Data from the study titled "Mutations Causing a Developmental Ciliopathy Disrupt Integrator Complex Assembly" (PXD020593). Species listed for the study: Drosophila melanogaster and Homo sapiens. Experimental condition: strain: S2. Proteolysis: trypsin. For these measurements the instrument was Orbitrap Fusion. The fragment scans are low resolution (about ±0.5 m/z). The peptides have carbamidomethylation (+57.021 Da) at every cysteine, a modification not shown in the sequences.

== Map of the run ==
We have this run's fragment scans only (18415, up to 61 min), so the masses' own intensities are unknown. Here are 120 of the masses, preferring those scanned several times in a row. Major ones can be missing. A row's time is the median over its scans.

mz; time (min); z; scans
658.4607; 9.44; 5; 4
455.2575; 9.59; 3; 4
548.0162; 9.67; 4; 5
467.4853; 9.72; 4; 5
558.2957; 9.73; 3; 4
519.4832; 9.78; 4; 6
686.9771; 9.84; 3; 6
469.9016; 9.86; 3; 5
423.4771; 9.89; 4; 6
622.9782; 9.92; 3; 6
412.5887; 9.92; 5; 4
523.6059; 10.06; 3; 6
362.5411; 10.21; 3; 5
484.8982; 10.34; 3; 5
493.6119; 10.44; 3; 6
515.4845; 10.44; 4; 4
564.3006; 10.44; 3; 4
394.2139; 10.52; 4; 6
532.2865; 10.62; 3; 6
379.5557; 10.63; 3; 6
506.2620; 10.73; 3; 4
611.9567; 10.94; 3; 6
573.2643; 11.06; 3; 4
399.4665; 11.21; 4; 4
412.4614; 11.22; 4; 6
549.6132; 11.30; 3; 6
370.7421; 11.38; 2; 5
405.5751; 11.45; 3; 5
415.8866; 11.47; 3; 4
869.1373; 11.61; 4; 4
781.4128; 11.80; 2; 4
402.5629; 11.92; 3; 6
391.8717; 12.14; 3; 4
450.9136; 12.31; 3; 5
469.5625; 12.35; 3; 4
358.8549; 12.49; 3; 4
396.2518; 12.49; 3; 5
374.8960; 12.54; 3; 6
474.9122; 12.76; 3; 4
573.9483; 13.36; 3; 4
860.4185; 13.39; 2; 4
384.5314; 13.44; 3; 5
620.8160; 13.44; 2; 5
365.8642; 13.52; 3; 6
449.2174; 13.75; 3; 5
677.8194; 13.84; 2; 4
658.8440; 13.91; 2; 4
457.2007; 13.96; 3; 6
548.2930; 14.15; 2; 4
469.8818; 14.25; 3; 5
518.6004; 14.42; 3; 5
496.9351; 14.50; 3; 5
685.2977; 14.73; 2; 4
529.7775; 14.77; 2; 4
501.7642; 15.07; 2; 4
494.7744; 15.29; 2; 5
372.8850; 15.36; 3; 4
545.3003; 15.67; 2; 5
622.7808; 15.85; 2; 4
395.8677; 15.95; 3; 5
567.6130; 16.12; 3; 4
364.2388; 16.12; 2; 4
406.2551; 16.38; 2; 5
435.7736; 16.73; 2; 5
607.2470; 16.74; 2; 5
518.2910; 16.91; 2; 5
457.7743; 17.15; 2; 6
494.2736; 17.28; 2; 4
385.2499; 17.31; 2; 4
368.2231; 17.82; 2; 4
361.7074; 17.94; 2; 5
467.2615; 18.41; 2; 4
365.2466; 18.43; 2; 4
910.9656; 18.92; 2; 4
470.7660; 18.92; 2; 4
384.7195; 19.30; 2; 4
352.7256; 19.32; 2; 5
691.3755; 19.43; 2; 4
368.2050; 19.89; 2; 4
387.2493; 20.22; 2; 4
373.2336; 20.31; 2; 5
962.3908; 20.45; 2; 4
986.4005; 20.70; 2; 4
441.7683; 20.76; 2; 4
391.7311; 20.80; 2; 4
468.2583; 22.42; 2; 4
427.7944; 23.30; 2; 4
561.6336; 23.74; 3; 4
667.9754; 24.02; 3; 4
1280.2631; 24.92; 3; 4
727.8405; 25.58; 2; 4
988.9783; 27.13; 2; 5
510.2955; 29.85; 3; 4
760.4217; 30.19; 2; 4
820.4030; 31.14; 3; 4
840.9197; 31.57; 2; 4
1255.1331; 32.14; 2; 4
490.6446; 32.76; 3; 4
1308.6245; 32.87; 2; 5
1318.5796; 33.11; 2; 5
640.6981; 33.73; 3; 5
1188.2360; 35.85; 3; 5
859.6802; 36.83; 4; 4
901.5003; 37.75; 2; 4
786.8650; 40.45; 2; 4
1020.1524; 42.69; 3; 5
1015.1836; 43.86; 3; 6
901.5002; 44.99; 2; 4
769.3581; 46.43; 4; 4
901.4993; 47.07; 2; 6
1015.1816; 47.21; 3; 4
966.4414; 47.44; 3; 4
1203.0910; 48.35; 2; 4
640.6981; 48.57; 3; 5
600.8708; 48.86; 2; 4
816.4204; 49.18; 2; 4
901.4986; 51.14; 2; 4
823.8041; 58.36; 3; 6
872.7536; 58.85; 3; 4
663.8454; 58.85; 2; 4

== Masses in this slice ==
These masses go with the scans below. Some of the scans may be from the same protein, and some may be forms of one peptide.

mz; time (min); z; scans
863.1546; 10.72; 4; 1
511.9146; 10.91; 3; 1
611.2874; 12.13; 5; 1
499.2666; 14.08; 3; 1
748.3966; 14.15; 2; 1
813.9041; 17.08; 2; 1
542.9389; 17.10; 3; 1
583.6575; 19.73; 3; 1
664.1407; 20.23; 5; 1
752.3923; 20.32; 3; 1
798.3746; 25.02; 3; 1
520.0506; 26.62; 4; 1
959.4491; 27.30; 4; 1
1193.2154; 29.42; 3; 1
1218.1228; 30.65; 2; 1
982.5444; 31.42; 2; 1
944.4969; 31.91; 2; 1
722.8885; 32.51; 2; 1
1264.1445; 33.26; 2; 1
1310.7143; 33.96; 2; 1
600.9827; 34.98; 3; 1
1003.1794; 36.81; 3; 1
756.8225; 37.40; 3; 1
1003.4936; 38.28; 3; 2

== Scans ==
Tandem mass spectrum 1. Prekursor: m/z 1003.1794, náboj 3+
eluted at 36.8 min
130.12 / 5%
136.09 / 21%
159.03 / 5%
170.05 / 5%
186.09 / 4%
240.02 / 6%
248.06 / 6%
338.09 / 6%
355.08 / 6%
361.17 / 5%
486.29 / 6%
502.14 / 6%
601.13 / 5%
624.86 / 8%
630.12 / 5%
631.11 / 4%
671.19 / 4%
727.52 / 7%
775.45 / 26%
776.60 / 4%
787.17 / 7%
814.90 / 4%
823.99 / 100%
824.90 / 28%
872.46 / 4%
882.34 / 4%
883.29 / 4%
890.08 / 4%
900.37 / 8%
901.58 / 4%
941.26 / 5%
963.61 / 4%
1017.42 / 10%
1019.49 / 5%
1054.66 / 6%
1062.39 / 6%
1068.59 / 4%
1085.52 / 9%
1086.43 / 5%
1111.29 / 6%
Candidates:
1) WPAAFDVIANYLPPPSHNPLTETDLTK [90%]
Fragment assignments:
136.09: immonium Y
248.06: y2
355.08: b3
361.17: y3
775.45: y14^2
787.17: b7
814.90: y15-H2O^2
823.99: y15^2
882.34: b8-H2O
900.37: b8
1017.42: y9
1054.66: y19^2
1085.52: b10
1086.43: b10 13C
1111.29: y20^2

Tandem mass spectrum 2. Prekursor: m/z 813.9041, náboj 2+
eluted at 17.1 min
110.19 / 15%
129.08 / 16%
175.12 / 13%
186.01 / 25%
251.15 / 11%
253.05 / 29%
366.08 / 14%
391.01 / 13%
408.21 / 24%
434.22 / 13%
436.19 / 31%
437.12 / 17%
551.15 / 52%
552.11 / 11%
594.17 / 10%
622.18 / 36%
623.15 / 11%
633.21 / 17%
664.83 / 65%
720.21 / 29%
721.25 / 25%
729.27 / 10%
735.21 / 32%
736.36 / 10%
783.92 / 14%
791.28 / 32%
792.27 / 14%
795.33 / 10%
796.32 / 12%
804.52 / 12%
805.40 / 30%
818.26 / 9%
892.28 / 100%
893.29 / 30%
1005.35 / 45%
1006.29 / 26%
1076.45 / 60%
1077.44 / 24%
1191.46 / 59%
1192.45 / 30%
Candidates:
1) ANLHDAITASAQVCR [99%]
Fragment assignments:
175.12: y1
186.01: b2
408.21: a4
434.22: y3
436.19: b4
551.15: b5
552.11: b5 13C
594.17: a6
622.18: b6
623.15: b6 13C
633.21: y5
664.83: y12^2
720.21: y6
735.21: b7
736.36: b7 13C
791.28: y7
792.27: y7 13C
818.26: b8-H2O
892.28: y8
893.29: y8 13C
1005.35: y9
1006.29: y9 13C
1076.45: y10
1077.44: y10 13C
1191.46: y11
1192.45: y11 13C

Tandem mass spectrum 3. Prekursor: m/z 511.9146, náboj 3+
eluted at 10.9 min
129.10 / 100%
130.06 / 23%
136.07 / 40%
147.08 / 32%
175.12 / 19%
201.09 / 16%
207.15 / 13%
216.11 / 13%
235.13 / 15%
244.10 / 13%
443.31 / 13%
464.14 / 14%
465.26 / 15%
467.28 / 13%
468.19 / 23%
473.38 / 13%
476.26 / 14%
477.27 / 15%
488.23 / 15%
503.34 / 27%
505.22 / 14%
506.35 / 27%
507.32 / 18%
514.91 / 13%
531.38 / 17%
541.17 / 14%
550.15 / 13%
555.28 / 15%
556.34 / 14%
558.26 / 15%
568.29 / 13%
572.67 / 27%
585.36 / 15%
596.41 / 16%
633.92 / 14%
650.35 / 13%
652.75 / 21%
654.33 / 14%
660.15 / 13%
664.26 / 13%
Candidates:
1) GGTGYATTNDHLQAK [90%]
Fragment assignments:
129.10: y1-H2O
136.07: immonium Y
147.08: y1
216.11: b3
464.14: y8^2
550.15: y10^2
596.41: y5
660.15: y12^2

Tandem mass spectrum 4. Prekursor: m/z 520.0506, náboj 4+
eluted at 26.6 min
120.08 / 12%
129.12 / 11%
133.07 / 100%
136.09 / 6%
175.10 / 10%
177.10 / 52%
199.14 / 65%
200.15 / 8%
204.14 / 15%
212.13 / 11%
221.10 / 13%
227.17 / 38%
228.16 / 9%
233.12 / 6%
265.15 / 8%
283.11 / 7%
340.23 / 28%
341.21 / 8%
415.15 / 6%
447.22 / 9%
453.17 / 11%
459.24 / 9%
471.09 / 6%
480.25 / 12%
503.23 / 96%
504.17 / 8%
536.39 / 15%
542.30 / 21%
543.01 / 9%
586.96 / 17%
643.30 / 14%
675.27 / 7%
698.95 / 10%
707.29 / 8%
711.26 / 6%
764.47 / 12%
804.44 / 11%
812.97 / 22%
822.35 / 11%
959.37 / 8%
Candidates:
1) LILLPNQINVHFIDKDGK [99%]
Fragment assignments:
120.08: immonium F
129.12: y1-H2O
199.14: a2
204.14: y2
227.17: b2
340.23: b3
447.22: y4
480.25: y8^2
542.30: y14^3
586.96: y10^2
643.30: y11^2
675.27: y6
707.29: y12^2
764.47: y13^2 or a7
812.97: y14^2
822.35: y7
959.37: y8

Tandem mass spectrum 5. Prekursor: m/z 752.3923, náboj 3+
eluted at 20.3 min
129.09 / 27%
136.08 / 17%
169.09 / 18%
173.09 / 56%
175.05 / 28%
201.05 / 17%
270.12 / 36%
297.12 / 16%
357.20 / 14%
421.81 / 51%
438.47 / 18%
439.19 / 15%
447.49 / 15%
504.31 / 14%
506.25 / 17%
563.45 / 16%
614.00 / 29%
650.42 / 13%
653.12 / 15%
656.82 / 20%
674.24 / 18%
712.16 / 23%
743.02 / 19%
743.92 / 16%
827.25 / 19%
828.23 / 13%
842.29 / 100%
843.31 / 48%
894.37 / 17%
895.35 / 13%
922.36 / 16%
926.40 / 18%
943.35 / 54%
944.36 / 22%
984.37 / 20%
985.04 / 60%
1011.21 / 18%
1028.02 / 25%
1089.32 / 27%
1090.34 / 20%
Candidates:
1) SSLPAGATLAAGTTITPATSSSHR [60%]
Fragment assignments:
175.05: y1
270.12: b3-H2O
421.81: y8^2
439.19: y13^3 or b5-NH3
656.82: b15^2 or y21^3
674.24: y6
842.29: y8
843.31: y8 13C
922.36: b11-H2O
926.40: y9-NH3
943.35: y9
944.36: y9 13C
984.37: y21^2

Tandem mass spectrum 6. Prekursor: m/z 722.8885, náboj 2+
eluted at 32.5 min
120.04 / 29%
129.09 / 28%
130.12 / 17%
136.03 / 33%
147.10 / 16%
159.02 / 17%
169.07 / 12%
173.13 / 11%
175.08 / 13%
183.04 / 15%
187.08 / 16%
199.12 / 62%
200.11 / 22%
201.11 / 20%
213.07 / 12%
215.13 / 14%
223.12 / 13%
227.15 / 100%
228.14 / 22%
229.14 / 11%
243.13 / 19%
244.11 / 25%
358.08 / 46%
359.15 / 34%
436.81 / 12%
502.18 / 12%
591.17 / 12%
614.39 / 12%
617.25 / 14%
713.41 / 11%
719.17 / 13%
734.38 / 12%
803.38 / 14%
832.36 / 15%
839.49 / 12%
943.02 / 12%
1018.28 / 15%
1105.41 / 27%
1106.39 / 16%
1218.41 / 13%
Candidates:
1) LLLSWLQDVDDK [99%]
Fragment assignments:
129.09: y1-H2O
147.10: y1
159.02: immonium W
199.12: a2
227.15: b2
244.11: y2-H2O
591.17: y5
719.17: y6
832.36: y7
1018.28: y8
1105.41: y9
1106.39: y9 13C
1218.41: y10

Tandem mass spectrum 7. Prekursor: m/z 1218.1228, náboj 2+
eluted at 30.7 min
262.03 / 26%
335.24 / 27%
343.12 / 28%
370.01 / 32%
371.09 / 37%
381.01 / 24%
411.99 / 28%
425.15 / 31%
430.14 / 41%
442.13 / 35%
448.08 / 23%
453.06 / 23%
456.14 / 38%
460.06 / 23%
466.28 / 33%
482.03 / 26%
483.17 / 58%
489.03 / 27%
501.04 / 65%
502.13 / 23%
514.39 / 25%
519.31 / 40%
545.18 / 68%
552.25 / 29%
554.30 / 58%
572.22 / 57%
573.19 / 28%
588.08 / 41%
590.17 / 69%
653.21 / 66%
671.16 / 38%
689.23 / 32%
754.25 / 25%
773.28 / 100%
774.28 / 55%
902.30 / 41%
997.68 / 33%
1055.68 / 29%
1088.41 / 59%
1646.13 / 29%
Candidates:
1) TTSSAAAVTPTVFIADEPMPLTSK [90%]
Fragment assignments:
262.03: a3
335.24: y3
430.14: b5-H2O or y4-H2O
448.08: b5 or y4
501.04: b6-H2O
502.13: b6-H2O 13C
519.31: b6
545.18: y5
572.22: b7-H2O
573.19: b7-H2O 13C
590.17: b7
671.16: b8-H2O
689.23: b8
773.28: y7
774.28: y7 13C
902.30: y8
1088.41: y10

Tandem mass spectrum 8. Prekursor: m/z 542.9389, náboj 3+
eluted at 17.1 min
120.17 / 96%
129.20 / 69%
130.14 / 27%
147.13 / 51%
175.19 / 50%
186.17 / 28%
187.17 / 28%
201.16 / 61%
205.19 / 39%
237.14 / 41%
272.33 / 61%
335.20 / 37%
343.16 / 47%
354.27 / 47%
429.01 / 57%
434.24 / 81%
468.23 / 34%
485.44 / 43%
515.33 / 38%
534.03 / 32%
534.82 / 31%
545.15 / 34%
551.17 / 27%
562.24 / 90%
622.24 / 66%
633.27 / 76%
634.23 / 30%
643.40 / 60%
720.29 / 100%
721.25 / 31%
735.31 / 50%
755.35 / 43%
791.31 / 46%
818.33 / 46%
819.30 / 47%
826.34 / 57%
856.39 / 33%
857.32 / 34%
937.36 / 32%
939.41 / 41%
Same neutral mass as scan 2, in a different charge state and at about the same time. Shared peaks include scan 2's b5, b6, b7, y1, y3, y5, y6 and y7.
Candidates:
1) ANLHDAITASAQVCR [99%]
Fragment assignments:
175.19: y1
186.17: b2
335.20: y2
434.24: y3
551.17: b5
562.24: y4
622.24: b6
633.27: y5
634.23: y5 13C
720.29: y6
721.25: y6 13C
735.31: b7
791.31: y7

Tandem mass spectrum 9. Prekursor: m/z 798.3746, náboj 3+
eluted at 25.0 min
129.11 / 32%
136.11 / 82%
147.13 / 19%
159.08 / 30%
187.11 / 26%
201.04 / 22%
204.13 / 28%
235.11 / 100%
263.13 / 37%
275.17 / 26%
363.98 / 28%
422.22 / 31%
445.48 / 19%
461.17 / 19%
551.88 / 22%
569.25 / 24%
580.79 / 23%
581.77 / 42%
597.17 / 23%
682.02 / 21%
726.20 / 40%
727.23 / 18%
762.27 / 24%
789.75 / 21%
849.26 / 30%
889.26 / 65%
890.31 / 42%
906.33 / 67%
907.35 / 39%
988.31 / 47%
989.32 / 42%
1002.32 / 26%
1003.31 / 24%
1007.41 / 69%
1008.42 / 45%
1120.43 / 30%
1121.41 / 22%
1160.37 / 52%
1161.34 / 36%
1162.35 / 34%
Candidates:
1) CVEHAEYVNGILTGSWDNTVK isolated at M+1 [90%]
Fragment assignments:
129.11: y1-H2O
136.11: immonium Y
147.13: y1
159.08: immonium W
363.98: b6^2
445.48: b7^2
461.17: y4
551.88: b9^2 or y10-H2O^2
569.25: a5
597.17: b5
726.20: b6
727.23: b6 13C
762.27: y6
849.26: y7
889.26: b7
890.31: b7 13C
906.33: y8
907.35: y8 13C
988.31: b8
1002.32: y18^2
1007.41: y9
1008.42: y9 13C
1120.43: y10
1121.41: y10 13C

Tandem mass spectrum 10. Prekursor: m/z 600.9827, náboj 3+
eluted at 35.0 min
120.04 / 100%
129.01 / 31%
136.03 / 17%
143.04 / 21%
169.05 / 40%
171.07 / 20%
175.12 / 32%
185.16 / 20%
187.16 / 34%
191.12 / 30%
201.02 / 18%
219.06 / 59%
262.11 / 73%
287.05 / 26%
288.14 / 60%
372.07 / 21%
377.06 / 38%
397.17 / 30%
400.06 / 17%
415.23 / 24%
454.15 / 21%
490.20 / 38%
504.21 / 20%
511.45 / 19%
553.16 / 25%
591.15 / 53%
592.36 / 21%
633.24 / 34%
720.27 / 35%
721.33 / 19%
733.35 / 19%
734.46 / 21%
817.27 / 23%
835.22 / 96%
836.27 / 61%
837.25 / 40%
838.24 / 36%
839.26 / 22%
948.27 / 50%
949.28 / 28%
Candidates:
1) GDNIAVIGLIDETIDSR [99%]
Fragment assignments:
175.12: y1
262.11: y2
287.05: b3
372.07: a4
377.06: y3
400.06: b4
454.15: b5-NH3
490.20: y4
553.16: b6-NH3
591.15: y5
720.27: y6
721.33: y6 13C
817.27: y7-H2O
835.22: y7
836.27: y7 13C
948.27: y8
949.28: y8 13C

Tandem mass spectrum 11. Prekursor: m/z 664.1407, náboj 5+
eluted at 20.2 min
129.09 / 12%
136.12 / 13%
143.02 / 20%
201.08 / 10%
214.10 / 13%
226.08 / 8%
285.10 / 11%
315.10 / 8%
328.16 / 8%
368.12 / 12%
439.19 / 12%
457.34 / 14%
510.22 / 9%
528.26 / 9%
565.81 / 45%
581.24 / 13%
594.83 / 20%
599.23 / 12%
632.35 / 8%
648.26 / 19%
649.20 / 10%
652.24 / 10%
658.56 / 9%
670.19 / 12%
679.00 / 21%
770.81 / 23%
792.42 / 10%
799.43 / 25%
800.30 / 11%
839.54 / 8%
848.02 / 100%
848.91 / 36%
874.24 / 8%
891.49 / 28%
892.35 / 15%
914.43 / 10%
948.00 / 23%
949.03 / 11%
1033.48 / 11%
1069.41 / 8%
Candidates:
1) AAATAAAAAIAAQQAGILSPGPSPAHHHEPTTSSR [99%]
Fragment assignments:
143.02: b2
214.10: b3
315.10: b4
368.12: b5-H2O
439.19: b6-H2O
510.22: b7-H2O
528.26: b7
581.24: b8-H2O
594.83: y10^2 or y17^3
599.23: b8
632.35: y18^3
648.26: y6
649.20: y6 13C
652.24: b9-H2O
670.19: b9 or y19^3
679.00: y12^2
770.81: y14^2
799.43: y15^2
848.02: y16^2
891.49: y17^2
914.43: y8
948.00: y18^2
1033.48: y20^2 or y9-H2O

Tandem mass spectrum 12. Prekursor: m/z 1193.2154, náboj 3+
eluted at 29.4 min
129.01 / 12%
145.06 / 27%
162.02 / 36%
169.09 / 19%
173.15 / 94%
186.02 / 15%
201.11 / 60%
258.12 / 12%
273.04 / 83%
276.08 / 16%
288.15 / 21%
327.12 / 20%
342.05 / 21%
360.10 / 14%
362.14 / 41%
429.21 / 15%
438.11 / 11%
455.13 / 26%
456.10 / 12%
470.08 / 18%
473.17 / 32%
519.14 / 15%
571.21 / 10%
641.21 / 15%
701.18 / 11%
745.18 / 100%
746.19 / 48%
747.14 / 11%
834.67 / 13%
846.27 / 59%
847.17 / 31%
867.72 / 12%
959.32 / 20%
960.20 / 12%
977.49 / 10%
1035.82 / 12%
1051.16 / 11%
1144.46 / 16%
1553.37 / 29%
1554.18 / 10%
Candidates:
1) SISGQPAPYSVCTYLKDDEVYNMITPEQDEK [90%]
Fragment assignments:
129.01: y1-H2O
173.15: a2 or b4^2
201.11: b2
258.12: y2-H2O
276.08: y2
288.15: b3
327.12: b4-H2O
455.13: b5-H2O
473.17: b5
519.14: y4
641.21: b7
745.18: y6
746.19: y6 13C
846.27: y7
847.17: y7 13C
959.32: y8
960.20: y8 13C
977.49: y16^2
1035.82: y26^3
1553.37: y26^2

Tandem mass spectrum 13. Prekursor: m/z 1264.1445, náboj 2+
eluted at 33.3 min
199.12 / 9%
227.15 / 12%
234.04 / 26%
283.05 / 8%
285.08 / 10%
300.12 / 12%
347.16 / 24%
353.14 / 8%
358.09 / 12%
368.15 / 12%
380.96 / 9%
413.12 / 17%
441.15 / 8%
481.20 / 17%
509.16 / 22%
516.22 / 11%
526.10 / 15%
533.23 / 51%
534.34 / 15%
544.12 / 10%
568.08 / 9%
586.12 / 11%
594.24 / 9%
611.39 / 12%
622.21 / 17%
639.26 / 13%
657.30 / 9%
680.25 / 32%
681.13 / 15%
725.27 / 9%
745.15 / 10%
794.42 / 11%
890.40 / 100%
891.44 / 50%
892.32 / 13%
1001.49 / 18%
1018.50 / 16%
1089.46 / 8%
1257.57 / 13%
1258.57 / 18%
Candidates:
1) ILQGNLGDENTDPAAQPLFWISK [99%]
Fragment assignments:
199.12: a2
227.15: b2
234.04: y2
347.16: y3
509.16: b5-NH3
516.22: y4-NH3
526.10: b5
533.23: y4
534.34: y4 13C
611.39: a6
622.21: b6-NH3
639.26: b6
680.25: y5
681.13: y5 13C
794.42: y14^2 or b8-NH3
890.40: y7
891.44: y7 13C
1001.49: y8-NH3 or y18^2
1018.50: y8
1089.46: y9
1257.57: y11

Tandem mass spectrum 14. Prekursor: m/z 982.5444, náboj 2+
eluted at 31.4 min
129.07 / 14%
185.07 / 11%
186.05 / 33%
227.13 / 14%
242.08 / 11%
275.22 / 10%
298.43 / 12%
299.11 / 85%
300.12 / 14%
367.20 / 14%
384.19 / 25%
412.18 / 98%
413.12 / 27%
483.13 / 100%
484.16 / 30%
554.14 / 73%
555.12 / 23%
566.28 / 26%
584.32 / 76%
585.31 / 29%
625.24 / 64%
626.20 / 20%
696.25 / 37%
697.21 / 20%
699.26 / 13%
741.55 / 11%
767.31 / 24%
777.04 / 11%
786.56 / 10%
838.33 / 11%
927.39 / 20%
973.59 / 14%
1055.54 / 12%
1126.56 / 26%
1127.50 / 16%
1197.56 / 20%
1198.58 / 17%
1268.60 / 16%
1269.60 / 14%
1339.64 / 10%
Candidates:
1) (ac)-AANIAAAAAAAQEVDPVLKK [99%]
Fragment assignments:
129.07: y1-H2O
185.07: b2
275.22: y2
299.11: b3
384.19: a4
412.18: b4
413.12: b4 13C
483.13: b5
484.16: b5 13C
554.14: b6
555.12: b6 13C
566.28: y5-H2O
584.32: y5
585.31: y5 13C
625.24: b7
626.20: b7 13C
696.25: b8
697.21: b8 13C
699.26: y6
741.55: y15^2
767.31: b9
777.04: y16^2
838.33: b10
927.39: y8
973.59: precursor-H2O^2
1055.54: y9
1126.56: y10
1127.50: y10 13C
1197.56: y11
1198.58: y11 13C
1268.60: y12
1269.60: y12 13C
1339.64: y13

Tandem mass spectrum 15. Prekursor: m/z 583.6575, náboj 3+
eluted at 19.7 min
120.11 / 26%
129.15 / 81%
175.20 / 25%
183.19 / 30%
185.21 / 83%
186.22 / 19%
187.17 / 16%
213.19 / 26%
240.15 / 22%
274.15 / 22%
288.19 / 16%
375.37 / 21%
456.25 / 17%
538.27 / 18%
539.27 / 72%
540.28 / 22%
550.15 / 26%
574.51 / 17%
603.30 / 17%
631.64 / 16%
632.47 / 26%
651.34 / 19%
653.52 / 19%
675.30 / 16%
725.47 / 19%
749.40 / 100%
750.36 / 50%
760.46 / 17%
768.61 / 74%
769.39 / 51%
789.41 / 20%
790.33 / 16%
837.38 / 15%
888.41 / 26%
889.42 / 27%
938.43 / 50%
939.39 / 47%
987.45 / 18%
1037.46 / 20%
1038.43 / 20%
Candidates:
1) GSLSVTPTSAVPLPAHSK [90%]
2) VLSGEFQVVNHHLLR isolated at M+1 [5%]
Fragment assignments (top candidate):
129.15: y1-H2O
240.15: b3-H2O
375.37: y7^2
539.27: y5
540.28: y5 13C
603.30: y12^2
653.52: y13^2
725.47: b8-H2O
749.40: y7
750.36: y7 13C

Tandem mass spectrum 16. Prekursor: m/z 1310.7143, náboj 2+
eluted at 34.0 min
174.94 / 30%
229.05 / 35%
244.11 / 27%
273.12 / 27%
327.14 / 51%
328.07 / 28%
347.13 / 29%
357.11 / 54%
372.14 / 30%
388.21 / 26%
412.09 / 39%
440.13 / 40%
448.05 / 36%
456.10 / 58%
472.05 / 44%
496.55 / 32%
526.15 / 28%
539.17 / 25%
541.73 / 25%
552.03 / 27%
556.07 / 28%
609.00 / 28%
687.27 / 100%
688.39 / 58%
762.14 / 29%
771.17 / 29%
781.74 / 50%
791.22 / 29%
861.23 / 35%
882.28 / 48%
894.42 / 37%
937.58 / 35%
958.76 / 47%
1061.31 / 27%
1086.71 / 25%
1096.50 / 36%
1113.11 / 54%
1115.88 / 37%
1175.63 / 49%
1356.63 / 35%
Candidates:
1) ENLVVTPTSVSPNNPLSAIPAALTSK [90%]
Fragment assignments:
244.11: b2
357.11: b3
448.05: y4
456.10: b4
687.27: y7
688.39: y7 13C
791.22: y16^2

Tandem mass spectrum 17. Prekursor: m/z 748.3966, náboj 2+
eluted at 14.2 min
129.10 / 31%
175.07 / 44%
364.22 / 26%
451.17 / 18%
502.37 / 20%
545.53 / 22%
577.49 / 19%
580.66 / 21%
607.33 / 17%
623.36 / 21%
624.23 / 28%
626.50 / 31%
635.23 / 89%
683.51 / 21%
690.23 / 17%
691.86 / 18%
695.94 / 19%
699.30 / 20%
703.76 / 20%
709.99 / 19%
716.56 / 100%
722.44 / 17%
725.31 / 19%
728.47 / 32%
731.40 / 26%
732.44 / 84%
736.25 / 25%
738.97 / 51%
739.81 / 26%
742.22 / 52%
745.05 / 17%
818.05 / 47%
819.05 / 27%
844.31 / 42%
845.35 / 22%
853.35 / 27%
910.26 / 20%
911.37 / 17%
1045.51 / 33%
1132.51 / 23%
Candidates:
1) LLHSSNPTSAAELR [90%]
Fragment assignments:
175.07: y1
364.22: b3
451.17: b4
624.23: a6
635.23: b6-NH3 or y12^2
691.86: y13^2
731.40: b7-H2O
738.97: precursor-H2O^2
844.31: y8
845.35: y8 13C
1045.51: y10
1132.51: y11

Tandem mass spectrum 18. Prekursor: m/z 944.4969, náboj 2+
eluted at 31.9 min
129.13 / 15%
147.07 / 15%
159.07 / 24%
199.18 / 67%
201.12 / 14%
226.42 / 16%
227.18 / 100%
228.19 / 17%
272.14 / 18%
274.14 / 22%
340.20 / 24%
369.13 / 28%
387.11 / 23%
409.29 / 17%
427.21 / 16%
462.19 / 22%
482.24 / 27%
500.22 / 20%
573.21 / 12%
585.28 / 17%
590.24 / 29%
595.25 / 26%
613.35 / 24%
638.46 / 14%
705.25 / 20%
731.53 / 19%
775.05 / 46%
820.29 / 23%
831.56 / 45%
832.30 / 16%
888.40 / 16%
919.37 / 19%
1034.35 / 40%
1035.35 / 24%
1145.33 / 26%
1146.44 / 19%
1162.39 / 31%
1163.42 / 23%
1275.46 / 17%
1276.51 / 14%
Relative to scan 6, this peptide measures about 443.22 Da heavier. Shared peaks include scan 6's b2 and y1. Shifted by that mass: scan 6's y5 to 1034.35 (y8 here), y6 to 1162.39 (y9 here), y7 to 1275.46 (y10 here).
Candidates:
1) LLLSWLQDVDDKWEK [99%]
Fragment assignments:
147.07: y1
159.07: immonium W
199.18: a2
227.18: b2
340.20: b3
409.29: b4-H2O
427.21: b4
462.19: y3
573.21: y4-NH3
585.28: a5
590.24: y4
595.25: b5-H2O
613.35: b5
638.46: y10^2
705.25: y5
731.53: y11^2
775.05: y12^2
820.29: y6
831.56: y13^2
888.40: y14^2
919.37: y7
1034.35: y8
1035.35: y8 13C
1145.33: y9-NH3
1146.44: y9-NH3 13C
1162.39: y9
1163.42: y9 13C
1275.46: y10
1276.51: y10 13C

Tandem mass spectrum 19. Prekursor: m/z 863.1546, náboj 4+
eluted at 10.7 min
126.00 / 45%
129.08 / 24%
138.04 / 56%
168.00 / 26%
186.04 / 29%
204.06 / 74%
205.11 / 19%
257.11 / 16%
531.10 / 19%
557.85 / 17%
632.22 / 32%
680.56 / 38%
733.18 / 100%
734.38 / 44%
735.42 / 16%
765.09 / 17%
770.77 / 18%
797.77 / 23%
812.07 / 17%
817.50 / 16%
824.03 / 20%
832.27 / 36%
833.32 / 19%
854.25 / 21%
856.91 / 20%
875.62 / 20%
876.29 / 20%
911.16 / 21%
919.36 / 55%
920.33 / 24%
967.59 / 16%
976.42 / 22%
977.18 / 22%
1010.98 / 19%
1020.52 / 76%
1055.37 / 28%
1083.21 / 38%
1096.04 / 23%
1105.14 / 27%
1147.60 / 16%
Candidates: unknown

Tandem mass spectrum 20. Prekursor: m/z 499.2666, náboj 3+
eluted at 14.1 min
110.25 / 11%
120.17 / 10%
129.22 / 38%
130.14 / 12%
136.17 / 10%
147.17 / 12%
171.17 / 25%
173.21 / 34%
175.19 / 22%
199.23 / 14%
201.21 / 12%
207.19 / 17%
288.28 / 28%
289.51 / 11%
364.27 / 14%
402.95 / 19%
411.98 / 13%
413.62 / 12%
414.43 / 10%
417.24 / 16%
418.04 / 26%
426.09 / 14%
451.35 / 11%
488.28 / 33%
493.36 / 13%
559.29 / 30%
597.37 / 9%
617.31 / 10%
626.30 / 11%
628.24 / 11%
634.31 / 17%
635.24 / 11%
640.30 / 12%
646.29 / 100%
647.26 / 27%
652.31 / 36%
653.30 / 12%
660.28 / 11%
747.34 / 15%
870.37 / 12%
The same neutral mass as scan 17, in a different charge state and at about the same time. The peaks in common include scan 17's b3, b4 and y1.
Candidates:
1) LLHSSNPTSAAELR [99%]
Fragment assignments:
175.19: y1
199.23: a2
288.28: y2
364.27: b3
417.24: y3
451.35: b4
488.28: y4
493.36: precursor-H2O^3
559.29: y5
634.31: b6-H2O
646.29: y6
647.26: y6 13C
652.31: b6
653.30: b6 13C
747.34: y7

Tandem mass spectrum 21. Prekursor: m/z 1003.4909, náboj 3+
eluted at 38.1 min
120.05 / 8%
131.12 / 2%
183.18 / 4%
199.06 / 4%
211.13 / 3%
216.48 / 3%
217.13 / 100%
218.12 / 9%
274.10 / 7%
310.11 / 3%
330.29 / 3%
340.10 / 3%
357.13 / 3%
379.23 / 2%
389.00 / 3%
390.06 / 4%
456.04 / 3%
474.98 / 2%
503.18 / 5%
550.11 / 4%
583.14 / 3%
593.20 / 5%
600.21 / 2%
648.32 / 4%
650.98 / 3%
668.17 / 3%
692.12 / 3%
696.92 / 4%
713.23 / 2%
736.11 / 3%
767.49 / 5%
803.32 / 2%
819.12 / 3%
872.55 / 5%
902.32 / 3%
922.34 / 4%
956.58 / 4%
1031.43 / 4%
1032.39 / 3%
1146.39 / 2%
Candidates:
1) LCDNPIEVNLEHVPIVSVGDDFDTLPT [90%]
Fragment assignments:
199.06: y2-H2O
217.13: y2
274.10: b2
330.29: y3
389.00: b3
503.18: b4
583.14: b5-NH3
600.21: b5
713.23: b6
767.49: b13^2
872.55: b15^2

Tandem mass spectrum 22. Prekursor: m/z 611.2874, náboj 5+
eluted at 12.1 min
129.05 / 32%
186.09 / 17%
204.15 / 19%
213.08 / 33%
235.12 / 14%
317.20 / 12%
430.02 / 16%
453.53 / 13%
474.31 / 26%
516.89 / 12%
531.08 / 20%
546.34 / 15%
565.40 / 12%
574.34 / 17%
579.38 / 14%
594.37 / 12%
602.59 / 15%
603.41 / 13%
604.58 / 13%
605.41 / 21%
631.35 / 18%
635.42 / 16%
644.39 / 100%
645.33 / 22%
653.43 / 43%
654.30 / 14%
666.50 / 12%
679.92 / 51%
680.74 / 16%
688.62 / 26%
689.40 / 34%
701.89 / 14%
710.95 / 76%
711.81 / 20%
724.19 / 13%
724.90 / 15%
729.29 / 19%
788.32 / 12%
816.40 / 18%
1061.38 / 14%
Candidates:
1) AALHNSGHGNTSGTAAGQPDFGSTSSSTHIGK [99%]
Fragment assignments:
129.05: y1-H2O
186.09: y2-H2O
204.15: y2
317.20: y3
531.08: b11^2 or y11^2
574.34: b12^2
594.37: b6
653.43: b14^2
710.95: y14^2
724.19: b16^2
729.29: y7
788.32: b8
816.40: y8
1061.38: y11

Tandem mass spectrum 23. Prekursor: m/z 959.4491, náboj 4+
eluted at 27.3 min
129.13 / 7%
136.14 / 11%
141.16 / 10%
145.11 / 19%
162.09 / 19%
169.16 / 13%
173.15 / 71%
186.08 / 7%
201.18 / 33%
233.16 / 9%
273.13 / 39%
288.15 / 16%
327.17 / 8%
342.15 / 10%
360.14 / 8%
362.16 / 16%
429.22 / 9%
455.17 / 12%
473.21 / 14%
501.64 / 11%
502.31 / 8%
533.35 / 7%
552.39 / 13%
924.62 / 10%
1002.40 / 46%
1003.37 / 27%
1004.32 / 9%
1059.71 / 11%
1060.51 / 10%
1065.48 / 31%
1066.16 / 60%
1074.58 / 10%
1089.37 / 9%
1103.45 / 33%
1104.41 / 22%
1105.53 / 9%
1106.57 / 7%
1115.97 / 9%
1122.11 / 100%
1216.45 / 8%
Relative to scan 12, this peptide measures about 257.14 Da heavier. Shared peaks include that scan's b2, b3 and b5. Moved by the same mass: that scan's y2 to 533.35 (y4 here), y6 to 1002.40 (y8 here), y7 to 1103.45 (y9 here), y8 to 1216.45 (y10 here).
Candidates:
1) SISGQPAPYSVCTYLKDDEVYNMITPEQDEKEK [90%]
Fragment assignments:
129.13: y1-H2O
136.14: immonium Y
173.15: a2
201.18: b2
288.15: b3
327.17: b4-H2O
455.17: b5-H2O
473.21: b5
501.64: y8^2
533.35: y4
552.39: y9^2 or b6-H2O
1002.40: y8
1003.37: y8 13C
1065.48: y26^3
1089.37: y27^3
1103.45: y9
1104.41: y9 13C
1216.45: y10

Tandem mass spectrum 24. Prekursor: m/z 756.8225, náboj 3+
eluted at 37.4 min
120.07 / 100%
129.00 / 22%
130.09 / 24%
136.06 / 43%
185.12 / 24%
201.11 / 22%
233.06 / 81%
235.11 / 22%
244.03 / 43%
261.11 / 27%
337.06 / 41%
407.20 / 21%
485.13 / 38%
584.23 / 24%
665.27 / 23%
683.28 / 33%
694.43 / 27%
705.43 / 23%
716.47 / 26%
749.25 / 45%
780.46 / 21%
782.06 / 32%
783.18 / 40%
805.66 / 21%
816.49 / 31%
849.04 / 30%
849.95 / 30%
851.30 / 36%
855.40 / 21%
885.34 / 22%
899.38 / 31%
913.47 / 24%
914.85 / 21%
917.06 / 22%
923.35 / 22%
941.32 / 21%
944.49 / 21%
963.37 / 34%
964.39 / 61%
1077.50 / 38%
Candidates: no confident match

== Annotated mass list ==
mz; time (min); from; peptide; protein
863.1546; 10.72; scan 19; unlabelled; -
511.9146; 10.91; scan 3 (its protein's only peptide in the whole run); GGTGYATTNDHLQAK; CG6179 (rests on one peptide)
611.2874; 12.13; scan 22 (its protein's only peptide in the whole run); AALHNSGHGNTSGTAAGQPDFGSTSSSTHIGK; Eaf (rests on one peptide)
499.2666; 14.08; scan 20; LLHSSNPTSAAELR; IntS12
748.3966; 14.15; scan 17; LLHSSNPTSAAELR; IntS12
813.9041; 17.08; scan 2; ANLHDAITASAQVCR; polo
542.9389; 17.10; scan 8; ANLHDAITASAQVCR; polo
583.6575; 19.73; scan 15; GSLSVTPTSAVPLPAHSK; simj
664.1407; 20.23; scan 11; AAATAAAAAIAAQQAGILSPGPSPAHHHEPTTSSR; simj
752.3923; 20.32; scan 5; SSLPAGATLAAGTTITPATSSSHR (uncertain); simj, if the peptide is right
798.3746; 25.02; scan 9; CVEHAEYVNGILTGSWDNTVK isolated at M+1; -
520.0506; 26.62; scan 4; LILLPNQINVHFIDKDGK; polo
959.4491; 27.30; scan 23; SISGQPAPYSVCTYLKDDEVYNMITPEQDEKEK; Ankrd11
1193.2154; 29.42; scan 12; SISGQPAPYSVCTYLKDDEVYNMITPEQDEK; Ankrd11
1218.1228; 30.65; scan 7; TTSSAAAVTPTVFIADEPMPLTSK; IntS12
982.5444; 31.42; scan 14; (ac)-AANIAAAAAAAQEVDPVLKK; IntS12
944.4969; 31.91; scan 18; LLLSWLQDVDDKWEK; Ankrd11
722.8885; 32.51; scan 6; LLLSWLQDVDDK; Ankrd11
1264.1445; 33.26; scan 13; ILQGNLGDENTDPAAQPLFWISK; polo
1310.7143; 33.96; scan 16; ENLVVTPTSVSPNNPLSAIPAALTSK; simj
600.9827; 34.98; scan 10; GDNIAVIGLIDETIDSR; l(3)neo7
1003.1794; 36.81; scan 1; WPAAFDVIANYLPPPSHNPLTETDLTK; gfzf
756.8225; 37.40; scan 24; unlabelled; -
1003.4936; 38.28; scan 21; LCDNPIEVNLEHVPIVSVGDDFDTLPT; Ankrd11

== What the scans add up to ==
- Scans 2, 4, 8 and 13: 3 peptides of Serine/threonine-protein kinase polo (polo, P52304). These scans cover residues 332-346, 372-394 and 423-440 of its 576 residues.
- Scans 6, 12, 18, 21 and 23: 5 peptides of LD07457p (Ankrd11, Q8T0E7). These scans cover residues 525-557, 567-581 and 614-640 of its 640 residues.
- Scans 7, 14, 17 and 20: 3 peptides of Integrator complex subunit 12 (IntS12, Q9VBB3). These scans cover residues 2-21, 25-38 and 192-215 of its 328 residues.
- Scans 11, 15 and 16: 3 peptides of Simjang, isoform E (simj, M9PF79). These scans cover residues 222-265 and 657-691 of its 937 residues. Scan 5 may belong here too.